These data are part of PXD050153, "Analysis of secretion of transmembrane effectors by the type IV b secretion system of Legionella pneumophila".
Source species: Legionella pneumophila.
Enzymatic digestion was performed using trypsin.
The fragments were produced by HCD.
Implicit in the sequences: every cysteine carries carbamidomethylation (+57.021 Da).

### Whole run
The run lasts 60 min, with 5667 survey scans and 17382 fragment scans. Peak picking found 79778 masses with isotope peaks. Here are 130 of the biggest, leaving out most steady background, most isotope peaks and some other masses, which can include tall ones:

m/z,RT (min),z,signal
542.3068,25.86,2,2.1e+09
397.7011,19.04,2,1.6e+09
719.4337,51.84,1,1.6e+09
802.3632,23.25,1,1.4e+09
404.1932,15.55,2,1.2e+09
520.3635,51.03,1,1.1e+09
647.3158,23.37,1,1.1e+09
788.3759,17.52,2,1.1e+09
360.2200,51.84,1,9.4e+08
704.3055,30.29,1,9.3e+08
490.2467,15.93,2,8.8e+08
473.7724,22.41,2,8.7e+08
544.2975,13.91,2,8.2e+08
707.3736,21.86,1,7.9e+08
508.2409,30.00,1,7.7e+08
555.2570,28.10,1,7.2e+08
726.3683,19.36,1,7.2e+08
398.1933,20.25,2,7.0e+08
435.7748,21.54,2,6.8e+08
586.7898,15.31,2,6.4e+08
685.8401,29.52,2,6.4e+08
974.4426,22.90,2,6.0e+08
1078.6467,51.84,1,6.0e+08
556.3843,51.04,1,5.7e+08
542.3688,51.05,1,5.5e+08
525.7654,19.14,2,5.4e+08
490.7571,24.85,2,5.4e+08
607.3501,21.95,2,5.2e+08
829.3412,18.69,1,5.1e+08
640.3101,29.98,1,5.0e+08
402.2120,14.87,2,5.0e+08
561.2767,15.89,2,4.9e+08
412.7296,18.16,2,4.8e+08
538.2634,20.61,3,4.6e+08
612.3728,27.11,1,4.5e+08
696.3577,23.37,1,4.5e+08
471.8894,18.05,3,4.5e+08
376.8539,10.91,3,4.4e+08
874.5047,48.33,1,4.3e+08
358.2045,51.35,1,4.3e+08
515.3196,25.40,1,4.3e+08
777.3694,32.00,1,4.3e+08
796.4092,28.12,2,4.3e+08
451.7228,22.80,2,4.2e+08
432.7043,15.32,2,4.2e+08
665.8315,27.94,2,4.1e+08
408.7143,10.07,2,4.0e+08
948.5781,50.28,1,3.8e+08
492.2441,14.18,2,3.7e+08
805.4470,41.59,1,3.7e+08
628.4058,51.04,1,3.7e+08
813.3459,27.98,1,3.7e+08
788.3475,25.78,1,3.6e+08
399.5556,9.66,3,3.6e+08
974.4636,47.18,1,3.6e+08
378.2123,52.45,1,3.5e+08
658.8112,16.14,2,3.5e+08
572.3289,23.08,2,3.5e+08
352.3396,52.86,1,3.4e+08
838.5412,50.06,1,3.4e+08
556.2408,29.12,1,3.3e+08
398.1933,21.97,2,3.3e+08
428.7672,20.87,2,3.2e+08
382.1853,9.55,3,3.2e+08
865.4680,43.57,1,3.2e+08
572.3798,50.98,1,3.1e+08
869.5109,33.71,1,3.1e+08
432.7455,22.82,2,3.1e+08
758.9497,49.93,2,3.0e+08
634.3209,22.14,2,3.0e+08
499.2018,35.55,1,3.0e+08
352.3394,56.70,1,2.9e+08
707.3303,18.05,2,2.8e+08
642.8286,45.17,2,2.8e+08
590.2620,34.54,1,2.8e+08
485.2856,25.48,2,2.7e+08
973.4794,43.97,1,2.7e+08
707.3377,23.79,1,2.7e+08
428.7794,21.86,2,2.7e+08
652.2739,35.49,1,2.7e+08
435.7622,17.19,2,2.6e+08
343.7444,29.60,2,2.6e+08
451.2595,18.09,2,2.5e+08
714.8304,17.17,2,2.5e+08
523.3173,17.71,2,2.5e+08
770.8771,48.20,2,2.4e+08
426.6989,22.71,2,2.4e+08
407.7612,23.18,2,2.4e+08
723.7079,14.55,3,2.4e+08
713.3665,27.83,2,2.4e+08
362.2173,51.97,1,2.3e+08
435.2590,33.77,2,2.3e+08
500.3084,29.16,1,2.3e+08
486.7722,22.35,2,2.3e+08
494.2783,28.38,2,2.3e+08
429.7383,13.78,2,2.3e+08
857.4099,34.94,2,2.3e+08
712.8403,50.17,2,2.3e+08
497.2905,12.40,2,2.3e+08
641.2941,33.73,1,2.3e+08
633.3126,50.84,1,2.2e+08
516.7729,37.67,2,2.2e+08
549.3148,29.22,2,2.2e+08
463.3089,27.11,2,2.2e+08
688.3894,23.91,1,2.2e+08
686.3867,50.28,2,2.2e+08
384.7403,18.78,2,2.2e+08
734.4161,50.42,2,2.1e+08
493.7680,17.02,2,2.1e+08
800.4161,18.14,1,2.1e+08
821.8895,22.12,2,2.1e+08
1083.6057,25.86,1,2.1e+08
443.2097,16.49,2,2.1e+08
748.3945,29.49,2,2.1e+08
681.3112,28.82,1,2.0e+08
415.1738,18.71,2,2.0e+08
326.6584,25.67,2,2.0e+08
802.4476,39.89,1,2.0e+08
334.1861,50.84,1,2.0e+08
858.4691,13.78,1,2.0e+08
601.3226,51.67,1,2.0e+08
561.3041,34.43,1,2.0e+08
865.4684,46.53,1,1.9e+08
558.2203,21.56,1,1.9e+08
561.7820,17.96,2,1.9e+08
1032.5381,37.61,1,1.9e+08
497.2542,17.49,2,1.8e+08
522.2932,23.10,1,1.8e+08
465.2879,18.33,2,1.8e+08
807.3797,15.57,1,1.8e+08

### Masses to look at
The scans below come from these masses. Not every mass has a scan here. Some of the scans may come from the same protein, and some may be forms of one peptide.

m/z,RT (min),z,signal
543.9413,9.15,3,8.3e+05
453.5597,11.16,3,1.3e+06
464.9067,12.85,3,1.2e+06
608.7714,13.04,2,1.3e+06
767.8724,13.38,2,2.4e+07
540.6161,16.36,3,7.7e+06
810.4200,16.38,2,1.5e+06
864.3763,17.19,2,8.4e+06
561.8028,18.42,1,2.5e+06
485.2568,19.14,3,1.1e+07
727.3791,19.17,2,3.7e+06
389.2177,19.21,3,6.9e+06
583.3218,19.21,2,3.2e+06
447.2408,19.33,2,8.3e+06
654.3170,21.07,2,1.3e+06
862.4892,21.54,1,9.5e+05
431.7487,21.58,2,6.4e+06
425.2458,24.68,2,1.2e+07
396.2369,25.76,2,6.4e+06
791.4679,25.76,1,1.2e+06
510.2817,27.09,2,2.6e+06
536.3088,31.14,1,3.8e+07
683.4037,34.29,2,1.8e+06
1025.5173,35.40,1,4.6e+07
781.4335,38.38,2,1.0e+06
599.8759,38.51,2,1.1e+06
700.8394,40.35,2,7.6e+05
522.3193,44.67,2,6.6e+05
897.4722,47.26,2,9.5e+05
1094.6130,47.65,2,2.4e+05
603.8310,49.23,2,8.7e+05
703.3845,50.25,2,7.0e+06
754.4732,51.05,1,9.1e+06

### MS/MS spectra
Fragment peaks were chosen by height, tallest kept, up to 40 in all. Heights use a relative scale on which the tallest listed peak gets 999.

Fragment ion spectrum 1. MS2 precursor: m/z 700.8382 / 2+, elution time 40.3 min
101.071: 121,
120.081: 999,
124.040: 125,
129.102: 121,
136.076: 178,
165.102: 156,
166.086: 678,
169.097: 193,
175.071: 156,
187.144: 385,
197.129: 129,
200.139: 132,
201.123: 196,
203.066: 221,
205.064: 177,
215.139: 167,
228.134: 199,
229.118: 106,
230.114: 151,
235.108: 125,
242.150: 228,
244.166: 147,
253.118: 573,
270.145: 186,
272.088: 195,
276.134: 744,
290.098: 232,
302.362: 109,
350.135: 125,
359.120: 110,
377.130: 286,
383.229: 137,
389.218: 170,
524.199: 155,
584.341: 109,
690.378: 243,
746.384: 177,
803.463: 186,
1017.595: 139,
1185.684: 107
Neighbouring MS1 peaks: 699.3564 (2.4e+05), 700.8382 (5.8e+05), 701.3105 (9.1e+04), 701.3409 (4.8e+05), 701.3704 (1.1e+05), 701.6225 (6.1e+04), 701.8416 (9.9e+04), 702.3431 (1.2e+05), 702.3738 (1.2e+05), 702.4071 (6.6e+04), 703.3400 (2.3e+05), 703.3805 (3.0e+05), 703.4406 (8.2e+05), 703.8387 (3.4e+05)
Peaks accounted for: 166.086 is y1, 253.118 is y2, 276.134 is b2, 389.218 is b3, 746.384 is b7, 235.108 is y2-H2O, 350.135 is y3-H2O, 524.199 is y5-H2O, 175.071 is int SS, 201.123 is int IS, 203.066 is int SD, 230.114 is int QT, 242.150 is int QL, 272.088 is int SSD-H2O, 290.098 is int SSD, 377.130 is int SSDS, 101.071 is immonium Q, 120.081 is immonium F
Top hit: FQLQTGAISSDSF (0.85)
Protein: AsmA domain-containing protein (lpg0900, Q5ZX33)

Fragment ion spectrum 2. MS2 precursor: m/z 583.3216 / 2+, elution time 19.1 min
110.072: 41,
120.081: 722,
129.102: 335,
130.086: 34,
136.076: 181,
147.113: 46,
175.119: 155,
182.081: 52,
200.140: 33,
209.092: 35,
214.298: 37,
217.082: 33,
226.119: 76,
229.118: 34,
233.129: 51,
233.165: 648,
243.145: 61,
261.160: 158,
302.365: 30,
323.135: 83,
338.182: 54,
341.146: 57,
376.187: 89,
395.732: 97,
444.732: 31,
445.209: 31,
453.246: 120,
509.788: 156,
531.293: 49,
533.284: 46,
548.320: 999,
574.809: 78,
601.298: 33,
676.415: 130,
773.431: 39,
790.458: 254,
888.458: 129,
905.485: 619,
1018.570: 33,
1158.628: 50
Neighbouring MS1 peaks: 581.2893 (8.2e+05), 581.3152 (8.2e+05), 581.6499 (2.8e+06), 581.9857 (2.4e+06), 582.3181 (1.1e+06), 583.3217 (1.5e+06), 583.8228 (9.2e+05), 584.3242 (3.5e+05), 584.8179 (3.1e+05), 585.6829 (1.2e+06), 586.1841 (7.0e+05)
Peaks accounted for: 175.119 is y1, 338.182 is y2, 548.320 is y4, 676.415 is y5, 790.458 is y6, 395.732 is y6²⁺, 905.485 is y7, 453.246 is y7²⁺, 1018.570 is y8, 509.788 is y8²⁺, 261.160 is b2, 376.187 is b3, 531.293 is y4-NH3, 773.431 is y6-NH3, 888.458 is y7-NH3, 444.732 is y7-NH3²⁺, 601.298 is b5-NH3, 233.165 is a2, 574.809 is parent-NH3²⁺, 229.118 is int LD, 243.145 is int NK, 120.081 is immonium F, 136.076 is immonium Y
Top hit: FLDNKPIYR (0.99)
Protein: Lipopolysaccharide assembly protein B (lapB, A0AAN5PF31)

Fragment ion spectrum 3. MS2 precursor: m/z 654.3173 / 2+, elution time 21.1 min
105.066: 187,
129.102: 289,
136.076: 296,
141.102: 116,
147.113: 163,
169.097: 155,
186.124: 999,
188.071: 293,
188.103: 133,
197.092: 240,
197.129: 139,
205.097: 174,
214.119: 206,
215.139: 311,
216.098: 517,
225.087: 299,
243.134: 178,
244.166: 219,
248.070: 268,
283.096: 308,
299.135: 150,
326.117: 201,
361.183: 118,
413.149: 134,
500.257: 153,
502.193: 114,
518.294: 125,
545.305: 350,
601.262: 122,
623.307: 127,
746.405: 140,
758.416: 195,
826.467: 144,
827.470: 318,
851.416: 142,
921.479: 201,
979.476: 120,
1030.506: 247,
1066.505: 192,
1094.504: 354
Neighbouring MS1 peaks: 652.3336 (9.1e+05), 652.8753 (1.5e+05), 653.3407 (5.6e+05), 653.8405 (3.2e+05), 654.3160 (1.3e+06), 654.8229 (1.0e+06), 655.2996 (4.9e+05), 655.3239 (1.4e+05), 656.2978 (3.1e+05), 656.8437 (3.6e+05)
Peaks accounted for: 147.113 is y1, 623.307 is y5, 979.476 is y8, 1094.504 is y9, 214.119 is b2, 129.102 is y1-H2O, 1030.506 is y9-CH4SO, 197.092 is b2-NH3, 186.124 is a2
Top hit: NVDDLQSM[+15.9949]IEK (0.55)
Protein: Glutamyl-tRNA reductase (hemA, Q5ZT30), if the peptide is right

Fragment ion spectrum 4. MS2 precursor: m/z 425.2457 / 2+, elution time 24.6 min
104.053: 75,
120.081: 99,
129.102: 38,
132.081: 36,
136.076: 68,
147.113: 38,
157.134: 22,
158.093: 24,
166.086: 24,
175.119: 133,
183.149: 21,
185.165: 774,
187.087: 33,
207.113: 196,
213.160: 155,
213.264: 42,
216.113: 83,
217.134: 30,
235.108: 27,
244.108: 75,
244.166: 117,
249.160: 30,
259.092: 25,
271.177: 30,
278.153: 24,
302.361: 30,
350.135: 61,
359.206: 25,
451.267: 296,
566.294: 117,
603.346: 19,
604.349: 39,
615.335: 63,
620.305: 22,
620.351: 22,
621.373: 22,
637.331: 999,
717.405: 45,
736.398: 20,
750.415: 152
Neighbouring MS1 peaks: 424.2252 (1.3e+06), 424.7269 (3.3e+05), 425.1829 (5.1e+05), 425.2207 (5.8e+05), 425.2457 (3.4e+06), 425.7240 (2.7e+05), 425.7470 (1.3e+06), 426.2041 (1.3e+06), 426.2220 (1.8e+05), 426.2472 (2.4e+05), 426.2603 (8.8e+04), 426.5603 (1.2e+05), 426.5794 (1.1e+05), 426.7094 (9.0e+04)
Peaks accounted for: 175.119 is y1, 451.267 is y3, 566.294 is y4, 637.331 is y5, 750.415 is y6, 213.160 is b2, 158.093 is y1-NH3, 271.177 is y2-NH3, 620.305 is y5-NH3, 185.165 is a2, 350.135 is int ADY, 136.076 is immonium Y
Top hit: VIADYLR (0.99)
Protein: Lipopolysaccharide assembly protein B (lapB, A0AAN5PF31)

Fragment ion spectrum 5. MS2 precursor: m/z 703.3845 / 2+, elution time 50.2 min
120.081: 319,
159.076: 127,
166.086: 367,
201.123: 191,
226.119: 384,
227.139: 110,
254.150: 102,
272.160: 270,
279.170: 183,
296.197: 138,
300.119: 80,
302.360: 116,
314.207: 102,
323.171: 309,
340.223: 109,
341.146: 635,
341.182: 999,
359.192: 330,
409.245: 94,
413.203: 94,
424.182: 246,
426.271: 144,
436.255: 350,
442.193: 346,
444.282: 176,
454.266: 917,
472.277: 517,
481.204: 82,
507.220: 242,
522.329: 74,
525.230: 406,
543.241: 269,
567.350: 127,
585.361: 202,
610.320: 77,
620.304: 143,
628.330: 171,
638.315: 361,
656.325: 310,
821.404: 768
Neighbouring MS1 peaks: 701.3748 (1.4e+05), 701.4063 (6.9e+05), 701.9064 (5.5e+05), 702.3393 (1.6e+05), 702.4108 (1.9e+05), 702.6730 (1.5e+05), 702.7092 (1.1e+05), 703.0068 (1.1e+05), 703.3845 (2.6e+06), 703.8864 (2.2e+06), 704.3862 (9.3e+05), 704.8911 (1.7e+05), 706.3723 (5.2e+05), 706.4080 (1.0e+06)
Peaks accounted for: 166.086 is y1, 279.170 is y2, 821.404 is y7, 159.076 is b2, 272.160 is b3, 359.192 is b4, 472.277 is b5, 585.361 is b6, 254.150 is b3-H2O, 341.182 is b4-H2O, 454.266 is b5-H2O, 567.350 is b6-H2O, 444.282 is a5, 201.123 is int IS, 226.119 is int PQ, 296.197 is int ISL-H2O, 314.207 is int ISL, 341.146 is int PQD, 442.193 is int PQDT, 543.241 is int PQDTT, 656.325 is int PQDTTL, 120.081 is immonium F
Top hit: SAISLIPQDTTLF (0.99)
Protein: ABC transporter ATP-binding protein (JBJ86_02285, A0AAN5T0K1)

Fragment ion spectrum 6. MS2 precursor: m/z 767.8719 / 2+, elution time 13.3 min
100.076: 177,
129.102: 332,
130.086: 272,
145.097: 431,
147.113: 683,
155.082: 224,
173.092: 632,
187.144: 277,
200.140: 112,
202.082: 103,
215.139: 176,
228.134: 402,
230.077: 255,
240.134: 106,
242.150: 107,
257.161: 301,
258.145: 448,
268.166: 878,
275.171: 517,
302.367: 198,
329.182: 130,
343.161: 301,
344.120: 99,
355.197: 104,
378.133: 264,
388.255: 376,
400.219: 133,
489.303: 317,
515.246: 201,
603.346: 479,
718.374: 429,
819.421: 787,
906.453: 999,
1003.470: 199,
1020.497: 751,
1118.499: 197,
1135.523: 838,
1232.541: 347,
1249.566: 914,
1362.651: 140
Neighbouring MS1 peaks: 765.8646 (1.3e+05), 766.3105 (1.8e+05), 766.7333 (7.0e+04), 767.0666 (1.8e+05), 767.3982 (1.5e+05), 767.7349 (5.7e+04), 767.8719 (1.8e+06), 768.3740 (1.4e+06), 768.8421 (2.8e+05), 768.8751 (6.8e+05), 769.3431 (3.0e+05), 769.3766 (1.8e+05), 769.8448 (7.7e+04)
Peaks accounted for: 147.113 is y1, 275.171 is y2, 388.255 is y3, 489.303 is y4, 603.346 is y5, 718.374 is y6, 819.421 is y7, 906.453 is y8, 1020.497 is y9, 1135.523 is y10, 1249.566 is y11, 1362.651 is y12, 173.092 is b2, 400.219 is b4, 515.246 is b5, 129.102 is y1-H2O, 130.086 is y1-NH3, 257.161 is y2-H2O, 258.145 is y2-NH3, 1003.470 is y9-NH3, 1118.499 is y10-NH3, 1232.541 is y11-NH3, 155.082 is b2-H2O, 268.166 is b3-H2O, 145.097 is a2, 187.144 is int TL-CO, 200.140 is int LN-CO, 202.082 is int NS, 215.139 is int TL, 228.134 is int LN, 230.077 is int ND, 242.150 is int LQ, 329.182 is int TLN, 343.161 is int LND, 344.120 is int NDN
Top hit: ATLNDNSTDNTLQK (0.99)
Protein: AsmA domain-containing protein (lpg0900, Q5ZX33)

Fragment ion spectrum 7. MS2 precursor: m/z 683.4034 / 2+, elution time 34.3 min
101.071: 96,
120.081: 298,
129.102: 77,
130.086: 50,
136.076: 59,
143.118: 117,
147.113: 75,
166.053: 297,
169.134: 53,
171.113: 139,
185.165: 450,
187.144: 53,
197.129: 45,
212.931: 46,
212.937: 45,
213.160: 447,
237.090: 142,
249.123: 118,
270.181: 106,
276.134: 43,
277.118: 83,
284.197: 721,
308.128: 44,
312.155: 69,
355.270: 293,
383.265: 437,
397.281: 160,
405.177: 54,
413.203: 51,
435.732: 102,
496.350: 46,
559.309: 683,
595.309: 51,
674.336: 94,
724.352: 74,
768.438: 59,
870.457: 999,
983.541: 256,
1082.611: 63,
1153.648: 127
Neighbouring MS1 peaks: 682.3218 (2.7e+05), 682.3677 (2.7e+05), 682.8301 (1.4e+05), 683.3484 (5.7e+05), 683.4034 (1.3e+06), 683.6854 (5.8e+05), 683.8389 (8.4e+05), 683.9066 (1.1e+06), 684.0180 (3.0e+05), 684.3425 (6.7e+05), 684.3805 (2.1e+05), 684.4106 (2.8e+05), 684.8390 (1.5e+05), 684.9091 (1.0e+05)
Peaks accounted for: 147.113 is y1, 559.309 is y5, 674.336 is y6, 870.457 is y8, 435.732 is y8²⁺, 983.541 is y9, 1082.611 is y10, 1153.648 is y11, 213.160 is b2, 284.197 is b3, 383.265 is b4, 496.350 is b5, 129.102 is y1-H2O, 130.086 is y1-NH3, 185.165 is a2, 355.270 is a4, 143.118 is int VA-CO, 169.134 is int PV-CO, 171.113 is int VA, 197.129 is int PV, 270.181 is int VAV, 312.155 is int PVD, 413.203 is int PSVE, 595.309 is int PVDPSV
Top hit: LVAVIPVDPSVEK (0.99)
Protein: Arginine--tRNA ligase (argS, Q5ZTX7)

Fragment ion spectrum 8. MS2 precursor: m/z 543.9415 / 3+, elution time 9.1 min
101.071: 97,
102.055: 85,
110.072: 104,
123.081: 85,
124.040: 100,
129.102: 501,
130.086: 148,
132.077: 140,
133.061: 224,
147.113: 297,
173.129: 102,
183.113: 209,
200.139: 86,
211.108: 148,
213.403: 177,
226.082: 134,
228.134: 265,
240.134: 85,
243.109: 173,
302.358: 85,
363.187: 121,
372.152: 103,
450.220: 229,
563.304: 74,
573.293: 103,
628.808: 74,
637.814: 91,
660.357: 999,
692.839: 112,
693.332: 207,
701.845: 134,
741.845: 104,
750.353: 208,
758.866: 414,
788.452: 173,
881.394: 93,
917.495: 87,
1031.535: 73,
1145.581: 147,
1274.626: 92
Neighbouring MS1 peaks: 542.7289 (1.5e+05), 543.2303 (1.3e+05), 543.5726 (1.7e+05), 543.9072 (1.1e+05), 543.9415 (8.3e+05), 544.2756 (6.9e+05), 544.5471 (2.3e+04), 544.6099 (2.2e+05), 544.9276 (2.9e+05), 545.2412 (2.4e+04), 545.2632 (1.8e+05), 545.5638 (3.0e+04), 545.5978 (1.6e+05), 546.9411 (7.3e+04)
Peaks accounted for: 147.113 is y1, 363.187 is y3, 450.220 is y4, 563.304 is y5, 660.357 is y6, 788.452 is y7, 917.495 is y8, 1031.535 is y9, 1145.581 is y10, 573.293 is y10²⁺, 1274.626 is y11, 637.814 is y11²⁺, 701.845 is y12²⁺, 758.866 is y13²⁺, 228.134 is b2, 129.102 is y1-H2O, 130.086 is y1-NH3, 628.808 is y11-H2O²⁺, 692.839 is y12-H2O²⁺, 693.332 is y12-NH3²⁺, 750.353 is y13-NH3²⁺, 211.108 is b2-NH3, 200.139 is a2, 243.109 is int NQ, 372.152 is int NQE, 101.071 is immonium Q, 102.055 is immonium E
Top hit: INQENNEKPLSSEK (0.99)
Protein: AsmA domain-containing protein (lpg0900, Q5ZX33)

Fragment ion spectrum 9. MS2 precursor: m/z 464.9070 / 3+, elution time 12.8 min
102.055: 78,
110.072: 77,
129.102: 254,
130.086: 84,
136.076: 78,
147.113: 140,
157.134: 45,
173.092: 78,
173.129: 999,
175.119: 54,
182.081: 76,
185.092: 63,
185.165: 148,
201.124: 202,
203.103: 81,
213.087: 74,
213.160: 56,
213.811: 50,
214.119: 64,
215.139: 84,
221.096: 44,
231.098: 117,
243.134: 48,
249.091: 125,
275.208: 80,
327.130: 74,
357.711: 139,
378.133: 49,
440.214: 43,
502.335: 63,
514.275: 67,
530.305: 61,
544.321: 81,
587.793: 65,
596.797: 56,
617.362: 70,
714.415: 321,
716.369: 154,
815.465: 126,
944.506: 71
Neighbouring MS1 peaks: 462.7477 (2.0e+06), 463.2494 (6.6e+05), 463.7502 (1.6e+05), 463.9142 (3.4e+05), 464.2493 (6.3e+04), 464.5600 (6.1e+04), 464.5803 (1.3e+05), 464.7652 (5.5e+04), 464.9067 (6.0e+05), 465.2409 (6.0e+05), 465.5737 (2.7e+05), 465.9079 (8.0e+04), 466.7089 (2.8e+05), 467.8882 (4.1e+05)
Peaks accounted for: 147.113 is y1, 275.208 is y2, 502.335 is y4, 617.362 is y5, 714.415 is y6, 357.711 is y6²⁺, 815.465 is y7, 944.506 is y8, 596.797 is y10²⁺, 201.124 is b2, 129.102 is y1-H2O, 130.086 is y1-NH3, 514.275 is y9-H2O²⁺, 587.793 is y10-H2O²⁺, 173.129 is a2, 185.092 is int PD-CO, 203.103 is int TE-CO, 213.087 is int PD, 221.096 is int M[+15.9949]T-CO, 231.098 is int TE, 249.091 is int M[+15.9949]T, 327.130 is int PDN, 378.133 is int M[+15.9949]TE, 440.214 is int PDNI, 102.055 is immonium E
Top hit: SLM[+15.9949]TETPDNIKK (0.99)
Protein: AsmA domain-containing protein (lpg0900, Q5ZX33)

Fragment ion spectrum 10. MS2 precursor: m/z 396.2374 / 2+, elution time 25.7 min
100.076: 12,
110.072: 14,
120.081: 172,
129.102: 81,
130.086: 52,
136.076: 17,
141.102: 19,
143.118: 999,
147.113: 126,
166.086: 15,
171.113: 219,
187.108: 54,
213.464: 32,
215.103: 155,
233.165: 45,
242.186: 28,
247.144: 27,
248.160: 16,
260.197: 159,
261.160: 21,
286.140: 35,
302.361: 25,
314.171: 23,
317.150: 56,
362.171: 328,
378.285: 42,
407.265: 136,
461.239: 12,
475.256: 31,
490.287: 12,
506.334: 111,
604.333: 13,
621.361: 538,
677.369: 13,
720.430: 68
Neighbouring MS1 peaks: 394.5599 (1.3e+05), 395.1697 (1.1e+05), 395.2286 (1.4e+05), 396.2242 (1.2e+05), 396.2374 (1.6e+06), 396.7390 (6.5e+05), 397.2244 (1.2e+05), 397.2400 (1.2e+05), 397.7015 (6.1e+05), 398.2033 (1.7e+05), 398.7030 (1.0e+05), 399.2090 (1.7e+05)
Peaks accounted for: 147.113 is y1, 260.197 is y2, 407.265 is y3, 506.334 is y4, 621.361 is y5, 720.430 is y6, 171.113 is b2, 286.140 is b3, 129.102 is y1-H2O, 130.086 is y1-NH3, 242.186 is y2-H2O, 604.333 is y5-NH3, 143.118 is a2, 187.108 is int VD-CO, 215.103 is int VD, 233.165 is int FI-CO, 247.144 is int VF, 261.160 is int FI, 314.171 is int VDV, 362.171 is int DVF, 461.239 is int VDVF, 475.256 is int DVFI, 120.081 is immonium F
Top hit: AVDVFIK (0.99)
Protein: Lipopolysaccharide assembly protein B (lapB, A0AAN5PF31)

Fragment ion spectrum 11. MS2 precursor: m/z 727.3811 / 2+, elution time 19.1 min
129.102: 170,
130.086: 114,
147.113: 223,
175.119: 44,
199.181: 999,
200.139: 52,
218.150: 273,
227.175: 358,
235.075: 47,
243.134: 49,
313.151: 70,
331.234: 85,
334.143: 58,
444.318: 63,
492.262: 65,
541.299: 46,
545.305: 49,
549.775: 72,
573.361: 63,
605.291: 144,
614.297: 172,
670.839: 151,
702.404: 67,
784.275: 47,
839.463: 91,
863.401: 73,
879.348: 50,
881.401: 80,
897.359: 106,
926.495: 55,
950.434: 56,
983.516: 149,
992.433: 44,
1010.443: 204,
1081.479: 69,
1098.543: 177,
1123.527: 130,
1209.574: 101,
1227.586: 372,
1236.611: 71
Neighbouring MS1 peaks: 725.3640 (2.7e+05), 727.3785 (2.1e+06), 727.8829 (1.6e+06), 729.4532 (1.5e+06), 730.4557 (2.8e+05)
Peaks accounted for: 147.113 is y1, 218.150 is y2, 331.234 is y3, 444.318 is y4, 573.361 is y5, 702.404 is y6, 839.463 is y7, 926.495 is y8, 983.516 is y9, 492.262 is y9²⁺, 1098.543 is y10, 549.775 is y10²⁺, 1227.586 is y11, 614.297 is y11²⁺, 670.839 is y12²⁺, 227.175 is b2, 881.401 is b8, 1010.443 is b9, 1123.527 is b10, 1236.611 is b11, 129.102 is y1-H2O, 130.086 is y1-NH3, 200.139 is y2-H2O, 1209.574 is y11-H2O, 605.291 is y11-H2O²⁺, 992.433 is b9-H2O, 199.181 is a2, 243.134 is int IE
Top hit: IIEDGSHEELLAK (0.99)
Protein: ABC transporter ATP-binding protein (JBJ86_02285, A0AAN5T0K1)

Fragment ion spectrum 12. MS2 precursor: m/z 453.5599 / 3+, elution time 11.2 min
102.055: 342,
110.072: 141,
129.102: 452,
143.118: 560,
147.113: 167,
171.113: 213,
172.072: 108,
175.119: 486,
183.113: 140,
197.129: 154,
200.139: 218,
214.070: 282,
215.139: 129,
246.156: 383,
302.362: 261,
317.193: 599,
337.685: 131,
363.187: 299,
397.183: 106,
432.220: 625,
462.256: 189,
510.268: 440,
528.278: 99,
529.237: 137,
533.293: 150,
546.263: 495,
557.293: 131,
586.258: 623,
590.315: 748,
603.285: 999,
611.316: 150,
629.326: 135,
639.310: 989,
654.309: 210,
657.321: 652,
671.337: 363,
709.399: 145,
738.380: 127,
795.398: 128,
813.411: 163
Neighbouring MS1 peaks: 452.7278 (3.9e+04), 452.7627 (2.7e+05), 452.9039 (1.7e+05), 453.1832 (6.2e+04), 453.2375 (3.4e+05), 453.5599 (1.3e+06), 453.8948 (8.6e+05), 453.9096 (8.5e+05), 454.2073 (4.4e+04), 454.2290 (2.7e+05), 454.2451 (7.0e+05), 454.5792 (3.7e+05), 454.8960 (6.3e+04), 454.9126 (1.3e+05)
Peaks accounted for: 175.119 is y1, 246.156 is y2, 317.193 is y3, 432.220 is y4, 546.263 is y5, 603.285 is y6, 528.278 is b4, 657.321 is b5, 813.411 is b7, 529.237 is y5-NH3, 586.258 is y6-NH3, 510.268 is b4-H2O, 639.310 is b5-H2O, 738.380 is b6-H2O, 795.398 is b7-H2O, 102.055 is a1, 215.139 is a2, 629.326 is a5, 172.072 is int GN
Top hit: ELREEVGNDAAR (0.99)
Protein: Arginine--tRNA ligase (argS, Q5ZTX7)

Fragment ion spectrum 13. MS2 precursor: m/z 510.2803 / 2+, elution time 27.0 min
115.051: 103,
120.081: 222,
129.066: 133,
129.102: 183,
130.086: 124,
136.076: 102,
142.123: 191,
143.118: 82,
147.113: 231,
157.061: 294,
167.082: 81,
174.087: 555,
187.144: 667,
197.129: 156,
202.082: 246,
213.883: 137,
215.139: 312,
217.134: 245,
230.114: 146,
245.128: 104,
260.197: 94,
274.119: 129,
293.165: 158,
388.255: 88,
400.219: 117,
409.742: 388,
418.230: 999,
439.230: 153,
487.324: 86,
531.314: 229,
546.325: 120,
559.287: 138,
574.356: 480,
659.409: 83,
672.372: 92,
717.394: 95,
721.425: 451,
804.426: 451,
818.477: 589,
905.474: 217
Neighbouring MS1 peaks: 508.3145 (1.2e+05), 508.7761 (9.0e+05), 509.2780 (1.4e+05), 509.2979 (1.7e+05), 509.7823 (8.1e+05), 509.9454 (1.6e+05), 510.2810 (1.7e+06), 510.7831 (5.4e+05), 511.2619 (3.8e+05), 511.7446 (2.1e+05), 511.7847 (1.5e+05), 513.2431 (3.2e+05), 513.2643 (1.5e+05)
Peaks accounted for: 147.113 is y1, 260.197 is y2, 388.255 is y3, 487.324 is y4, 574.356 is y5, 721.425 is y6, 818.477 is y7, 409.742 is y7²⁺, 202.082 is b2, 129.102 is y1-H2O, 130.086 is y1-NH3, 174.087 is a2, 559.287 is int PFSVQ, 672.372 is int PFSVQI, 120.081 is immonium F
Top hit: NSPFSVQIK (0.99)
Protein: AsmA domain-containing protein (lpg0900, Q5ZX33)

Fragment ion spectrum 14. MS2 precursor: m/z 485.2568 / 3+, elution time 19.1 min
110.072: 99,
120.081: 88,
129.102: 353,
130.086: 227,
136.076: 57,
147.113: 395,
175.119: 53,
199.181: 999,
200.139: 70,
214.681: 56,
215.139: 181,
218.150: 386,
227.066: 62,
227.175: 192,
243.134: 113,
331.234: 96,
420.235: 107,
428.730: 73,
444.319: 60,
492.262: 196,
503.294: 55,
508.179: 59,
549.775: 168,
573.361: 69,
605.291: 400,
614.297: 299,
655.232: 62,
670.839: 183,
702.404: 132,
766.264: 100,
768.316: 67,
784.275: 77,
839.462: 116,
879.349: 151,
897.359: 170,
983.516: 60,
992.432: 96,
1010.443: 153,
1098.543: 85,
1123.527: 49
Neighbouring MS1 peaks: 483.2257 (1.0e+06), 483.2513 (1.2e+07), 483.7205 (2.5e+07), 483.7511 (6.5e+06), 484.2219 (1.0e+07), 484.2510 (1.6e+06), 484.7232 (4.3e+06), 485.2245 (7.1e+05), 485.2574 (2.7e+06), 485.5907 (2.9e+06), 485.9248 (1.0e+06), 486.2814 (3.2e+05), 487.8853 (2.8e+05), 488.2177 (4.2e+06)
The same neutral mass as scan 11, in a different charge state and at about the same time. The peaks in common include that scan's y6, y7, y9, y9²⁺, y10, y10²⁺, y11²⁺ and y12²⁺.
Peaks accounted for: 147.113 is y1, 218.150 is y2, 331.234 is y3, 444.319 is y4, 573.361 is y5, 702.404 is y6, 839.462 is y7, 420.235 is y7²⁺, 983.516 is y9, 492.262 is y9²⁺, 1098.543 is y10, 549.775 is y10²⁺, 614.297 is y11²⁺, 670.839 is y12²⁺, 227.175 is b2, 1010.443 is b9, 1123.527 is b10, 129.102 is y1-H2O, 130.086 is y1-NH3, 200.139 is y2-H2O, 605.291 is y11-H2O²⁺, 992.432 is b9-H2O, 199.181 is a2, 215.139 is int IE-CO, 243.134 is int IE, 110.072 is immonium H
Top hit: IIEDGSHEELLAK (0.99)
Protein: ABC transporter ATP-binding protein (JBJ86_02285, A0AAN5T0K1)

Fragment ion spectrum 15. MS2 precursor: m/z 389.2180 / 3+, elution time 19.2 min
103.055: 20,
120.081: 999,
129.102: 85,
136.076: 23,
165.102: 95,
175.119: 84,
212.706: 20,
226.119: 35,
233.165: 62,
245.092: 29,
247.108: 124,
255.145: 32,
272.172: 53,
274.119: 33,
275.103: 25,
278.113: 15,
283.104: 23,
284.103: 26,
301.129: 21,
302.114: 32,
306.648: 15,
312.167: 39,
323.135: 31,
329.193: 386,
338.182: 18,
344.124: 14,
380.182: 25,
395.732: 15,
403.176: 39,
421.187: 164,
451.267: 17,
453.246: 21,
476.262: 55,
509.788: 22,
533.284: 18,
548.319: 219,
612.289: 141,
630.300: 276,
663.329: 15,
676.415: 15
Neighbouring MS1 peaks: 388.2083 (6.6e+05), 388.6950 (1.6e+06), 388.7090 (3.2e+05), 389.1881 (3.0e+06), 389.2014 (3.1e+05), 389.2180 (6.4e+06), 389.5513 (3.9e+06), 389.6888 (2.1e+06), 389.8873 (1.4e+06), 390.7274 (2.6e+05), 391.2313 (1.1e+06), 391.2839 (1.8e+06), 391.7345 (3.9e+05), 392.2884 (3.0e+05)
Same neutral mass as scan 2, at another charge and at about the same time. Recurring here: that scan's y1, y2, y4, y5, y6²⁺, y7²⁺ and y8²⁺.
Peaks accounted for: 175.119 is y1, 338.182 is y2, 451.267 is y3, 548.319 is y4, 676.415 is y5, 395.732 is y6²⁺, 453.246 is y7²⁺, 509.788 is y8²⁺, 233.165 is a2, 120.081 is immonium F, 136.076 is immonium Y
Top hit: FLDNKPIYR (0.99)
Protein: Lipopolysaccharide assembly protein B (lapB, A0AAN5PF31)

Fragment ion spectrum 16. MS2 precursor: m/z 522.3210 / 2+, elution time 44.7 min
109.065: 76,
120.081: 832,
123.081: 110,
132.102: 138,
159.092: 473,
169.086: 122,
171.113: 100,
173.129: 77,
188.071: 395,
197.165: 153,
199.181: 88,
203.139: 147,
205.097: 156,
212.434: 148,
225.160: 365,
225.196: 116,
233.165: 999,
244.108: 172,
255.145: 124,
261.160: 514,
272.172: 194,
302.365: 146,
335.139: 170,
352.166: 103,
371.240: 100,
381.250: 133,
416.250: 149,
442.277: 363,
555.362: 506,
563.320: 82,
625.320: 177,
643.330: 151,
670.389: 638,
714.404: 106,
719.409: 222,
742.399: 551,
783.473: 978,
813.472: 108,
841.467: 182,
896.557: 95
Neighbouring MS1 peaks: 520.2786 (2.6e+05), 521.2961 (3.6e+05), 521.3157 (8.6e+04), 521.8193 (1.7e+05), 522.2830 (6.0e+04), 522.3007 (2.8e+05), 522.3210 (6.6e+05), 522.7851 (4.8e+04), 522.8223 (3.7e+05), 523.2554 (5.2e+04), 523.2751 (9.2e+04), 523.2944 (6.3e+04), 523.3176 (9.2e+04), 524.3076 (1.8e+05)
Peaks accounted for: 272.172 is y2, 371.240 is y3, 442.277 is y4, 555.362 is y5, 670.389 is y6, 783.473 is y7, 896.557 is y8, 261.160 is b2, 255.145 is y2-NH3, 233.165 is a2, 171.113 is int AV, 381.250 is int LAVP, 120.081 is immonium F
Top hit: FLLDLAVPR (0.90)
Protein: Glutamyl-tRNA reductase (hemA, Q5ZT30)

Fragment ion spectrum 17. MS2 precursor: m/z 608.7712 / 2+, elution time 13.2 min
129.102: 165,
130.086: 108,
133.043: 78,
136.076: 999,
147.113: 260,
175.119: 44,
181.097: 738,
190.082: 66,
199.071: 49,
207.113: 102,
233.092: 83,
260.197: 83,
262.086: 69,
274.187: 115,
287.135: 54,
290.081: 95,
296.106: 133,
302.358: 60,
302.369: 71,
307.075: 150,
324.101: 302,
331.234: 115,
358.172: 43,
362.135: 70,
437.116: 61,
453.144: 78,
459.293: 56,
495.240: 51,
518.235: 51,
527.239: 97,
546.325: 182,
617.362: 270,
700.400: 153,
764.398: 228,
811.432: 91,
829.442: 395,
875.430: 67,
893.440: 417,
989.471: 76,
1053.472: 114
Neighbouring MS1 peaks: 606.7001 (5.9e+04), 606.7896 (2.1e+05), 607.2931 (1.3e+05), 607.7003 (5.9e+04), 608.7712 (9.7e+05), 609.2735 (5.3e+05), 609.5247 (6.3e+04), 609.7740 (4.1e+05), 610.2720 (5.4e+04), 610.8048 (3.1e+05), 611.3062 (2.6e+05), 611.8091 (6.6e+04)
Peaks accounted for: 147.113 is y1, 260.197 is y2, 331.234 is y3, 459.293 is y4, 546.325 is y5, 617.362 is y6, 764.398 is y7, 893.440 is y8, 1053.472 is y9, 527.239 is y9²⁺, 324.101 is b2, 453.144 is b3, 129.102 is y1-H2O, 130.086 is y1-NH3, 700.400 is y7-CH4SO, 829.442 is y8-CH4SO, 875.430 is y8-H2O, 989.471 is y9-CH4SO, 495.240 is y9-CH4SO²⁺, 518.235 is y9-H2O²⁺, 296.106 is a2, 262.086 is int CE-CO, 287.135 is int ASQ, 290.081 is int CE, 358.172 is int ASQA, 437.116 is int CEM[+15.9949], 133.043 is immonium C(cam), 136.076 is immonium Y
Top hit: YCEM[+15.9949]ASQALK (0.99)
Protein: Lipopolysaccharide assembly protein B (lapB, A0AAN5PF31)

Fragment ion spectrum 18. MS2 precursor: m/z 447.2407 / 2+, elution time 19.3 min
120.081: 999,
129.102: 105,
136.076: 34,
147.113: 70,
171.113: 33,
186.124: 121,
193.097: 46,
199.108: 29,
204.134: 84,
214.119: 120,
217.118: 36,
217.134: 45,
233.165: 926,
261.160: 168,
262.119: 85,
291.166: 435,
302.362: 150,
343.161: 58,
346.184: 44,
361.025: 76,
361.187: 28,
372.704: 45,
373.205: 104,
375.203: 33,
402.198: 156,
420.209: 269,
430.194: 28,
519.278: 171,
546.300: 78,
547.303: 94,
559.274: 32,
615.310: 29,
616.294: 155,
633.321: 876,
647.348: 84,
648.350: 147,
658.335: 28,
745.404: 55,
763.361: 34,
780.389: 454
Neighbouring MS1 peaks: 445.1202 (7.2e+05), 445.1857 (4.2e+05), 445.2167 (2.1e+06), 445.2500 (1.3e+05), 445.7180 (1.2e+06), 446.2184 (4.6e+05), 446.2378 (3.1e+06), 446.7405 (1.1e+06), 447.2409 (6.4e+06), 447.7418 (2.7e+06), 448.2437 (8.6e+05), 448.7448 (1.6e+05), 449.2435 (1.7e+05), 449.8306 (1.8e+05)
Peaks accounted for: 147.113 is y1, 204.134 is y2, 291.166 is y3, 420.209 is y4, 519.278 is y5, 633.321 is y6, 780.389 is y7, 261.160 is b2, 375.203 is b3, 129.102 is y1-H2O, 186.124 is y2-H2O, 402.198 is y4-H2O, 615.310 is y6-H2O, 616.294 is y6-NH3, 763.361 is y7-NH3, 233.165 is a2, 214.119 is int NV, 262.119 is int FN, 343.161 is int NVE, 361.187 is int FNV, 430.194 is int NVES, 120.081 is immonium F
Top hit: LFNVESGK (0.99)
Protein: ABC transporter ATP-binding protein (JBJ86_02285, A0AAN5T0K1)

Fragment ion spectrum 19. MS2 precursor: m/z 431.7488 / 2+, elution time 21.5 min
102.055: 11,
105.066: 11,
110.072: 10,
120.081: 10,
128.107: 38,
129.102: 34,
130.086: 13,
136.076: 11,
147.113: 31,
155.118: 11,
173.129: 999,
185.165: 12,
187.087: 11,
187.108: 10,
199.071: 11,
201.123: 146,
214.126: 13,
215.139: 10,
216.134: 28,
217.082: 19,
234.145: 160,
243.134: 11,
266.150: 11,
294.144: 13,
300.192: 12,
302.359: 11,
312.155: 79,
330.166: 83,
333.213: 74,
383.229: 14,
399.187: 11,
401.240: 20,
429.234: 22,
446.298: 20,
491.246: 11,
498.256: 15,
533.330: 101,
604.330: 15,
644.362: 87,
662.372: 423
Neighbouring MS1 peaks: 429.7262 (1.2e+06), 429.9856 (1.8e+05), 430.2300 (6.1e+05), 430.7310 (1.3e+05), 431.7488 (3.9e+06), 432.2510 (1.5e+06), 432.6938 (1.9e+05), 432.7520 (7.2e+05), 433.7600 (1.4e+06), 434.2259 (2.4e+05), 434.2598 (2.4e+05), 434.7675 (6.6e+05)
Peaks accounted for: 147.113 is y1, 234.145 is y2, 333.213 is y3, 446.298 is y4, 533.330 is y5, 662.372 is y6, 201.123 is b2, 330.166 is b3, 129.102 is y1-H2O, 130.086 is y1-NH3, 216.134 is y2-H2O, 215.139 is y4-NH3²⁺, 644.362 is y6-H2O, 312.155 is b3-H2O, 399.187 is b4-H2O, 173.129 is a2, 187.108 is int VS, 199.071 is int ES-H2O, 217.082 is int ES, 243.134 is int IE, 300.192 is int SLV, 429.234 is int ESLV, 102.055 is immonium E
Top hit: SIESLVSK (0.99)
Protein: AsmA domain-containing protein (lpg0900, Q5ZX33)

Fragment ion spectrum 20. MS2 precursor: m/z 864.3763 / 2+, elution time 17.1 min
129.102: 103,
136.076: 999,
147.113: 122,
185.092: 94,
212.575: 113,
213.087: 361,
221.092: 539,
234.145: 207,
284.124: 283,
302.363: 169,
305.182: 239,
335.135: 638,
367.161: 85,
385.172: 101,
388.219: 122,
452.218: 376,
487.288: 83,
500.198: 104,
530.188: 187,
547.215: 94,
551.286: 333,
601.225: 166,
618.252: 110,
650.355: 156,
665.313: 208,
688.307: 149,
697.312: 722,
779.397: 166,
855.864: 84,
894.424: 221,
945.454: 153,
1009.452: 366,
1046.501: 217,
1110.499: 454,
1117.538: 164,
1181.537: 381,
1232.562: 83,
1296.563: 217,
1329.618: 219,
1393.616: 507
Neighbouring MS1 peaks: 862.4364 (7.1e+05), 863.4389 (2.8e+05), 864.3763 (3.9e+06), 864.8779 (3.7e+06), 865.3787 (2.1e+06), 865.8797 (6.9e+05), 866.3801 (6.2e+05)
Peaks accounted for: 147.113 is y1, 234.145 is y2, 305.182 is y3, 452.218 is y4, 551.286 is y5, 650.355 is y6, 779.397 is y7, 894.424 is y8, 1009.452 is y9, 1110.499 is y10, 1181.537 is y11, 1296.563 is y12, 1393.616 is y13, 697.312 is y13²⁺, 221.092 is b2, 335.135 is b3, 547.215 is b5, 618.252 is b6, 129.102 is y1-H2O, 388.219 is y4-CH4SO, 487.288 is y5-CH4SO, 945.454 is y9-CH4SO, 1046.501 is y10-CH4SO, 1117.538 is y11-CH4SO, 1232.562 is y12-CH4SO, 1329.618 is y13-CH4SO, 665.313 is y13-CH4SO²⁺, 688.307 is y13-H2O²⁺, 530.188 is b5-NH3, 601.225 is b6-NH3, 855.864 is parent-NH3²⁺, 185.092 is int PD-CO, 213.087 is int PD, 284.124 is int PDA, 385.172 is int PDAT, 500.198 is int PDATD, 136.076 is immonium Y
Top hit: YGNPDATDDEVVM[+15.9949]ASK (0.99)
Protein: ABC transporter ATP-binding protein (JBJ86_02285, A0AAN5T0K1)

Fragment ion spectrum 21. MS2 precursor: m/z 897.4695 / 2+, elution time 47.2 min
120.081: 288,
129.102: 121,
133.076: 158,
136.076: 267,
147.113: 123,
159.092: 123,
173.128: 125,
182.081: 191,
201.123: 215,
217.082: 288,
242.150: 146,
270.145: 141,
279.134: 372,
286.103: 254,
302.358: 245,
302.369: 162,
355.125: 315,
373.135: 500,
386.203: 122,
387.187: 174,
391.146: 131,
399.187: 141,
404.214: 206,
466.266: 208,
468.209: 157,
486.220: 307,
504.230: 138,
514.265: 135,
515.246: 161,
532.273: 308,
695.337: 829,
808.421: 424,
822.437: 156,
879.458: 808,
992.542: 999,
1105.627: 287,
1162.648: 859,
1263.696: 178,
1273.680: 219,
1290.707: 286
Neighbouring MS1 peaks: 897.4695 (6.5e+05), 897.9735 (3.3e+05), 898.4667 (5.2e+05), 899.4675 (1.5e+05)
Peaks accounted for: 147.113 is y1, 404.214 is y3, 532.273 is y4, 695.337 is y5, 808.421 is y6, 879.458 is y7, 992.542 is y8, 1105.627 is y9, 1162.648 is y10, 1290.707 is y11, 217.082 is b2, 391.146 is b4, 504.230 is b5, 129.102 is y1-H2O, 386.203 is y3-H2O, 387.187 is y3-NH3, 514.265 is y4-H2O, 515.246 is y4-NH3, 1273.680 is y11-NH3, 286.103 is b3-H2O, 373.135 is b4-H2O, 486.220 is b5-H2O, 173.128 is int SL-CO, 201.123 is int SL, 242.150 is int LQ, 136.076 is immonium Y
Top hit: DTSSLQGLLAIYQQEK (0.99)
Protein: Lipopolysaccharide assembly protein B (lapB, A0AAN5PF31)

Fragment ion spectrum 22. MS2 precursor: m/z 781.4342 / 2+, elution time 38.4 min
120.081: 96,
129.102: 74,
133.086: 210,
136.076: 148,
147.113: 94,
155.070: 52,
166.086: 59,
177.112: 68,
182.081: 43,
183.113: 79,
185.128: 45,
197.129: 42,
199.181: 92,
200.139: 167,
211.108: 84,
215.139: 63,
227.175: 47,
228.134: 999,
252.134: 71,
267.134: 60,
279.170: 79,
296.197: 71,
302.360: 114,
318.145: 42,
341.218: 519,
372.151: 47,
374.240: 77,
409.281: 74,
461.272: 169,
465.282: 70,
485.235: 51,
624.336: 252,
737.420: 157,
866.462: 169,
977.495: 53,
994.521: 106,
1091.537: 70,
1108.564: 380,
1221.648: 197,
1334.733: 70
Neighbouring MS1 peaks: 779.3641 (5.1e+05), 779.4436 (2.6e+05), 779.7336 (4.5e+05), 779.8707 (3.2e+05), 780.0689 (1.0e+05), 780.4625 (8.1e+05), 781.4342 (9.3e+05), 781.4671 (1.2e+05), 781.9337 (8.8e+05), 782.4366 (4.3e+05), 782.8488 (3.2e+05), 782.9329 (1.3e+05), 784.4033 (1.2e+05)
Peaks accounted for: 147.113 is y1, 374.240 is y3, 461.272 is y4, 624.336 is y5, 737.420 is y6, 866.462 is y7, 994.521 is y8, 1108.564 is y9, 1221.648 is y10, 1334.733 is y11, 228.134 is b2, 341.218 is b3, 129.102 is y1-H2O, 977.495 is y8-NH3, 1091.537 is y9-NH3, 211.108 is b2-NH3, 200.139 is a2, 199.181 is int LL-CO, 227.175 is int LL, 372.151 is int NQE, 485.235 is int LNQE, 136.076 is immonium Y
Top hit: INLLNQEIYSNIK (0.99)
Protein: AsmA domain-containing protein (lpg0900, Q5ZX33)

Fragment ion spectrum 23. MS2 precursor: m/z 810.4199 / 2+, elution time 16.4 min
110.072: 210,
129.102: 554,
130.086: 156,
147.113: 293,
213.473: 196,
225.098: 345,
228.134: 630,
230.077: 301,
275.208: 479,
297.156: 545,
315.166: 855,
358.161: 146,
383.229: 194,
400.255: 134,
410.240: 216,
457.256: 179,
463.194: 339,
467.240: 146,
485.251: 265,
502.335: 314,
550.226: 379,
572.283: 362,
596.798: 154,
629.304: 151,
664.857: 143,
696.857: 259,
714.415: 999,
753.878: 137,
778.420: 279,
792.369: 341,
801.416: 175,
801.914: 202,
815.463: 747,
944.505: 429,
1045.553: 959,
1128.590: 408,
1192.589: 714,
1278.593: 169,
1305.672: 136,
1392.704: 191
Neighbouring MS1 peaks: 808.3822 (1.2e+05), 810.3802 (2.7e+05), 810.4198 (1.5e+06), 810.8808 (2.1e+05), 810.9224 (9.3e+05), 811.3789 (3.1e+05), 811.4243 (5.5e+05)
Against scan 9, the neutral mass is about 227.13 Da heavier. Recurring here: scan 9's y1, y2, y4, y6, y7, y8 and y10²⁺.
Peaks accounted for: 147.113 is y1, 275.208 is y2, 502.335 is y4, 714.415 is y6, 815.463 is y7, 944.505 is y8, 1045.553 is y9, 1192.589 is y10, 596.798 is y10²⁺, 1305.672 is y11, 1392.704 is y12, 696.857 is y12²⁺, 753.878 is y13²⁺, 228.134 is b2, 315.166 is b3, 129.102 is y1-H2O, 130.086 is y1-NH3, 1128.590 is y10-CH4SO, 664.857 is y12-CH4SO²⁺, 297.156 is b3-H2O, 410.240 is b4-H2O, 778.420 is parent-CH4SO²⁺, 801.416 is parent-H2O²⁺, 801.914 is parent-NH3²⁺, 230.077 is int DN
Top hit: LNSLM[+15.9949]TETPDNIKK (0.99)
Protein: AsmA domain-containing protein (lpg0900, Q5ZX33)

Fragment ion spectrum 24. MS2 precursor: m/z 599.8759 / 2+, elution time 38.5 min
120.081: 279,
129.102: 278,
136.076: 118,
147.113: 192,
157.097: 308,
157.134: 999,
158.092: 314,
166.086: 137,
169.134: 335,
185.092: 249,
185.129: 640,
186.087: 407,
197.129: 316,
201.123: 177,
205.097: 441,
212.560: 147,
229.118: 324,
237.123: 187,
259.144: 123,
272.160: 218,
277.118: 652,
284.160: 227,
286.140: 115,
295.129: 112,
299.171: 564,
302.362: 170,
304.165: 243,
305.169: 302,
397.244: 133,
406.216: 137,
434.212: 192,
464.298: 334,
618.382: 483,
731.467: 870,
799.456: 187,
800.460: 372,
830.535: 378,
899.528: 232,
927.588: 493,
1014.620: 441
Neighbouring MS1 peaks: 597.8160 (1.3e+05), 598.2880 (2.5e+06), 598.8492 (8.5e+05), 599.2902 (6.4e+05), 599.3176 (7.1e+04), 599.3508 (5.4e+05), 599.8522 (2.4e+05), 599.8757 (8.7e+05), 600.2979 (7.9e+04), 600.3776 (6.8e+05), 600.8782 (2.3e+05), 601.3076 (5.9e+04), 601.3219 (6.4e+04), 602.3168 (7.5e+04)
Peaks accounted for: 147.113 is y1, 618.382 is y6, 731.467 is y7, 830.535 is y8, 927.588 is y9, 464.298 is y9²⁺, 1014.620 is y10, 185.129 is b2, 272.160 is b3, 129.102 is y1-H2O, 157.134 is a2, 284.160 is int SPV, 397.244 is int ISPV
Top hit: AISPVLSSLAIK (0.99)
Protein: AsmA domain-containing protein (lpg0900, Q5ZX33)

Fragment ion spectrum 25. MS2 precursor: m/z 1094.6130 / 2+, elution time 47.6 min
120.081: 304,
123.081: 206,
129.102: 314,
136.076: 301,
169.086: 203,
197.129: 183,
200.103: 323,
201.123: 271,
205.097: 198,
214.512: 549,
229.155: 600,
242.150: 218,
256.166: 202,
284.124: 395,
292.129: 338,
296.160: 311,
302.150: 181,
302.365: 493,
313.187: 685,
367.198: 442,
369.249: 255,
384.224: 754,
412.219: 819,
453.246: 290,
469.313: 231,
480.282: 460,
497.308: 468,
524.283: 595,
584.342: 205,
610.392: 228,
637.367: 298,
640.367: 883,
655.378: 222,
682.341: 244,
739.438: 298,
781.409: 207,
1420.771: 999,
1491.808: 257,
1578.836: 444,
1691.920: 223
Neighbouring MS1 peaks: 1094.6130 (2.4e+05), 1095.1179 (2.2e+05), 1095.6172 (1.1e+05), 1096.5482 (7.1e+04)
Peaks accounted for: 229.155 is y2, 640.367 is y6, 739.438 is y7, 1420.771 is y13, 1491.808 is y14, 1578.836 is y15, 1691.920 is y16, 200.103 is b2, 313.187 is b3, 384.224 is b4, 497.308 is b5, 610.392 is b6, 781.409 is y15-NH3²⁺, 296.160 is b3-NH3, 367.198 is b4-NH3, 480.282 is b5-NH3, 469.313 is a5, 197.129 is int VP, 201.123 is int LS, 256.166 is int AIA, 284.124 is int PDA, 369.249 is int AIAL, 412.219 is int PDAK, 682.341 is int PIEVQD
Top hit: QAIALLSAPIEVQDVPDAKPL (0.99)
Protein: ABC transporter ATP-binding protein (JBJ86_02285, A0AAN5T0K1)

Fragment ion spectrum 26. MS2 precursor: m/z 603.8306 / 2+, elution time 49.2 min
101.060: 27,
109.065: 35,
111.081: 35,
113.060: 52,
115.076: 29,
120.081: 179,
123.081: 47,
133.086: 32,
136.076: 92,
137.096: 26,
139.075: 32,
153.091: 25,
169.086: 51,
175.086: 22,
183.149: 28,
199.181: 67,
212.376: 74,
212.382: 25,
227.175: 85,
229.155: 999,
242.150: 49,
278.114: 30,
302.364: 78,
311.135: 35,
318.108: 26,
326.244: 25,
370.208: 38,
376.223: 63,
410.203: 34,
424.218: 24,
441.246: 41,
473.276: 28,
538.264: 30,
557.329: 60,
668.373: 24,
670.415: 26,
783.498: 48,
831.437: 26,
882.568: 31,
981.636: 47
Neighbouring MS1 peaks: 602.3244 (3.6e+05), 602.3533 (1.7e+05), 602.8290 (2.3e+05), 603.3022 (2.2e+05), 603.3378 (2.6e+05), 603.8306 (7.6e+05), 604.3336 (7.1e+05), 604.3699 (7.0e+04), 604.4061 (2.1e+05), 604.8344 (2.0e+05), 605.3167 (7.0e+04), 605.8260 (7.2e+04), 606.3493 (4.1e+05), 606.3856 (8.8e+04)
Peaks accounted for: 229.155 is y2, 376.223 is y3, 242.150 is b2, 370.208 is b3, 441.246 is b4, 668.373 is b7, 831.437 is b8, 424.218 is b4-NH3, 278.114 is int GGY, 120.081 is immonium F, 136.076 is immonium Y
Top hit: IQQALGGYFPL (0.99)
Protein: AsmA domain-containing protein (lpg0900, Q5ZX33)

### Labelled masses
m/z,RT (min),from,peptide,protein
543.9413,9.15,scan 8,INQENNEKPLSSEK,AsmA domain-containing protein (Q5ZX33)
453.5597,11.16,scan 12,ELREEVGNDAAR,argS
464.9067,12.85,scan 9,SLM[+15.9949]TETPDNIKK,AsmA domain-containing protein (Q5ZX33)
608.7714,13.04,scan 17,YCEM[+15.9949]ASQALK,lapB
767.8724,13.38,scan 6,ATLNDNSTDNTLQK,AsmA domain-containing protein (Q5ZX33)
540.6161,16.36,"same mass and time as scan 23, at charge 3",LNSLM[+15.9949]TETPDNIKK,AsmA domain-containing protein (Q5ZX33)
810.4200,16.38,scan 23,LNSLM[+15.9949]TETPDNIKK,AsmA domain-containing protein (Q5ZX33)
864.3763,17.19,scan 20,YGNPDATDDEVVM[+15.9949]ASK,ABC transporter ATP-binding protein (A0AAN5T0K1)
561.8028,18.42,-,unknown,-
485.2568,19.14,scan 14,IIEDGSHEELLAK,ABC transporter ATP-binding protein (A0AAN5T0K1)
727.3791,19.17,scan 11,IIEDGSHEELLAK,ABC transporter ATP-binding protein (A0AAN5T0K1)
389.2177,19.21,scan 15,FLDNKPIYR,lapB
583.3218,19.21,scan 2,FLDNKPIYR,lapB
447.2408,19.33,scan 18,LFNVESGK,ABC transporter ATP-binding protein (A0AAN5T0K1)
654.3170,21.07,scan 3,NVDDLQSM[+15.9949]IEK (uncertain),"hemA, if the peptide is right"
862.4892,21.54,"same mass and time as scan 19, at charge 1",SIESLVSK,AsmA domain-containing protein (Q5ZX33)
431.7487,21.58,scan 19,SIESLVSK,AsmA domain-containing protein (Q5ZX33)
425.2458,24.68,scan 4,VIADYLR,lapB
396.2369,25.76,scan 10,AVDVFIK,lapB
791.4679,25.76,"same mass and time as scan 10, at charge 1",AVDVFIK,lapB
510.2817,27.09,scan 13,NSPFSVQIK,AsmA domain-containing protein (Q5ZX33)
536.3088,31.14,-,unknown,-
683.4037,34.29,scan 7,LVAVIPVDPSVEK,argS
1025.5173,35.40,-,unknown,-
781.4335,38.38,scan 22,INLLNQEIYSNIK,AsmA domain-containing protein (Q5ZX33)
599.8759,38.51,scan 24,AISPVLSSLAIK,AsmA domain-containing protein (Q5ZX33)
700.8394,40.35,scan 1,FQLQTGAISSDSF,AsmA domain-containing protein (Q5ZX33)
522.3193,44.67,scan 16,FLLDLAVPR,hemA
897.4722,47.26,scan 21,DTSSLQGLLAIYQQEK,lapB
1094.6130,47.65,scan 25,QAIALLSAPIEVQDVPDAKPL,ABC transporter ATP-binding protein (A0AAN5T0K1)
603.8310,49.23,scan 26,IQQALGGYFPL,AsmA domain-containing protein (Q5ZX33)
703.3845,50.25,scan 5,SAISLIPQDTTLF,ABC transporter ATP-binding protein (A0AAN5T0K1)
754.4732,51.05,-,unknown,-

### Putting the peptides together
- Scans 1, 6, 8, 9, 13, 19, 22, 23, 24 and 26: 10 peptides of AsmA domain-containing protein (lpg0900, Q5ZX33). These scans cover residues 126-139, 191-199, 339-346, 372-385, 411-423, 438-475 and 492-503 of its 522 residues.
- Scans 2, 4, 10, 15, 17 and 21: 5 peptides of Lipopolysaccharide assembly protein B (lapB, A0AAN5PF31). These scans cover residues 54-60, 141-156, 184-193, 288-294 and 348-356 of its 389 residues.
- Scans 5, 11, 14, 18, 20 and 25: 5 peptides of ABC transporter ATP-binding protein (JBJ86_02285, A0AAN5T0K1). These scans cover residues 329-349, 405-412, 430-442, 452-467 and 568-580 of its 608 residues.
- Scans 7 and 12: 2 peptides of Arginine--tRNA ligase (argS, Q5ZTX7). These scans cover residues 69-81 and 426-437 of its 589 residues.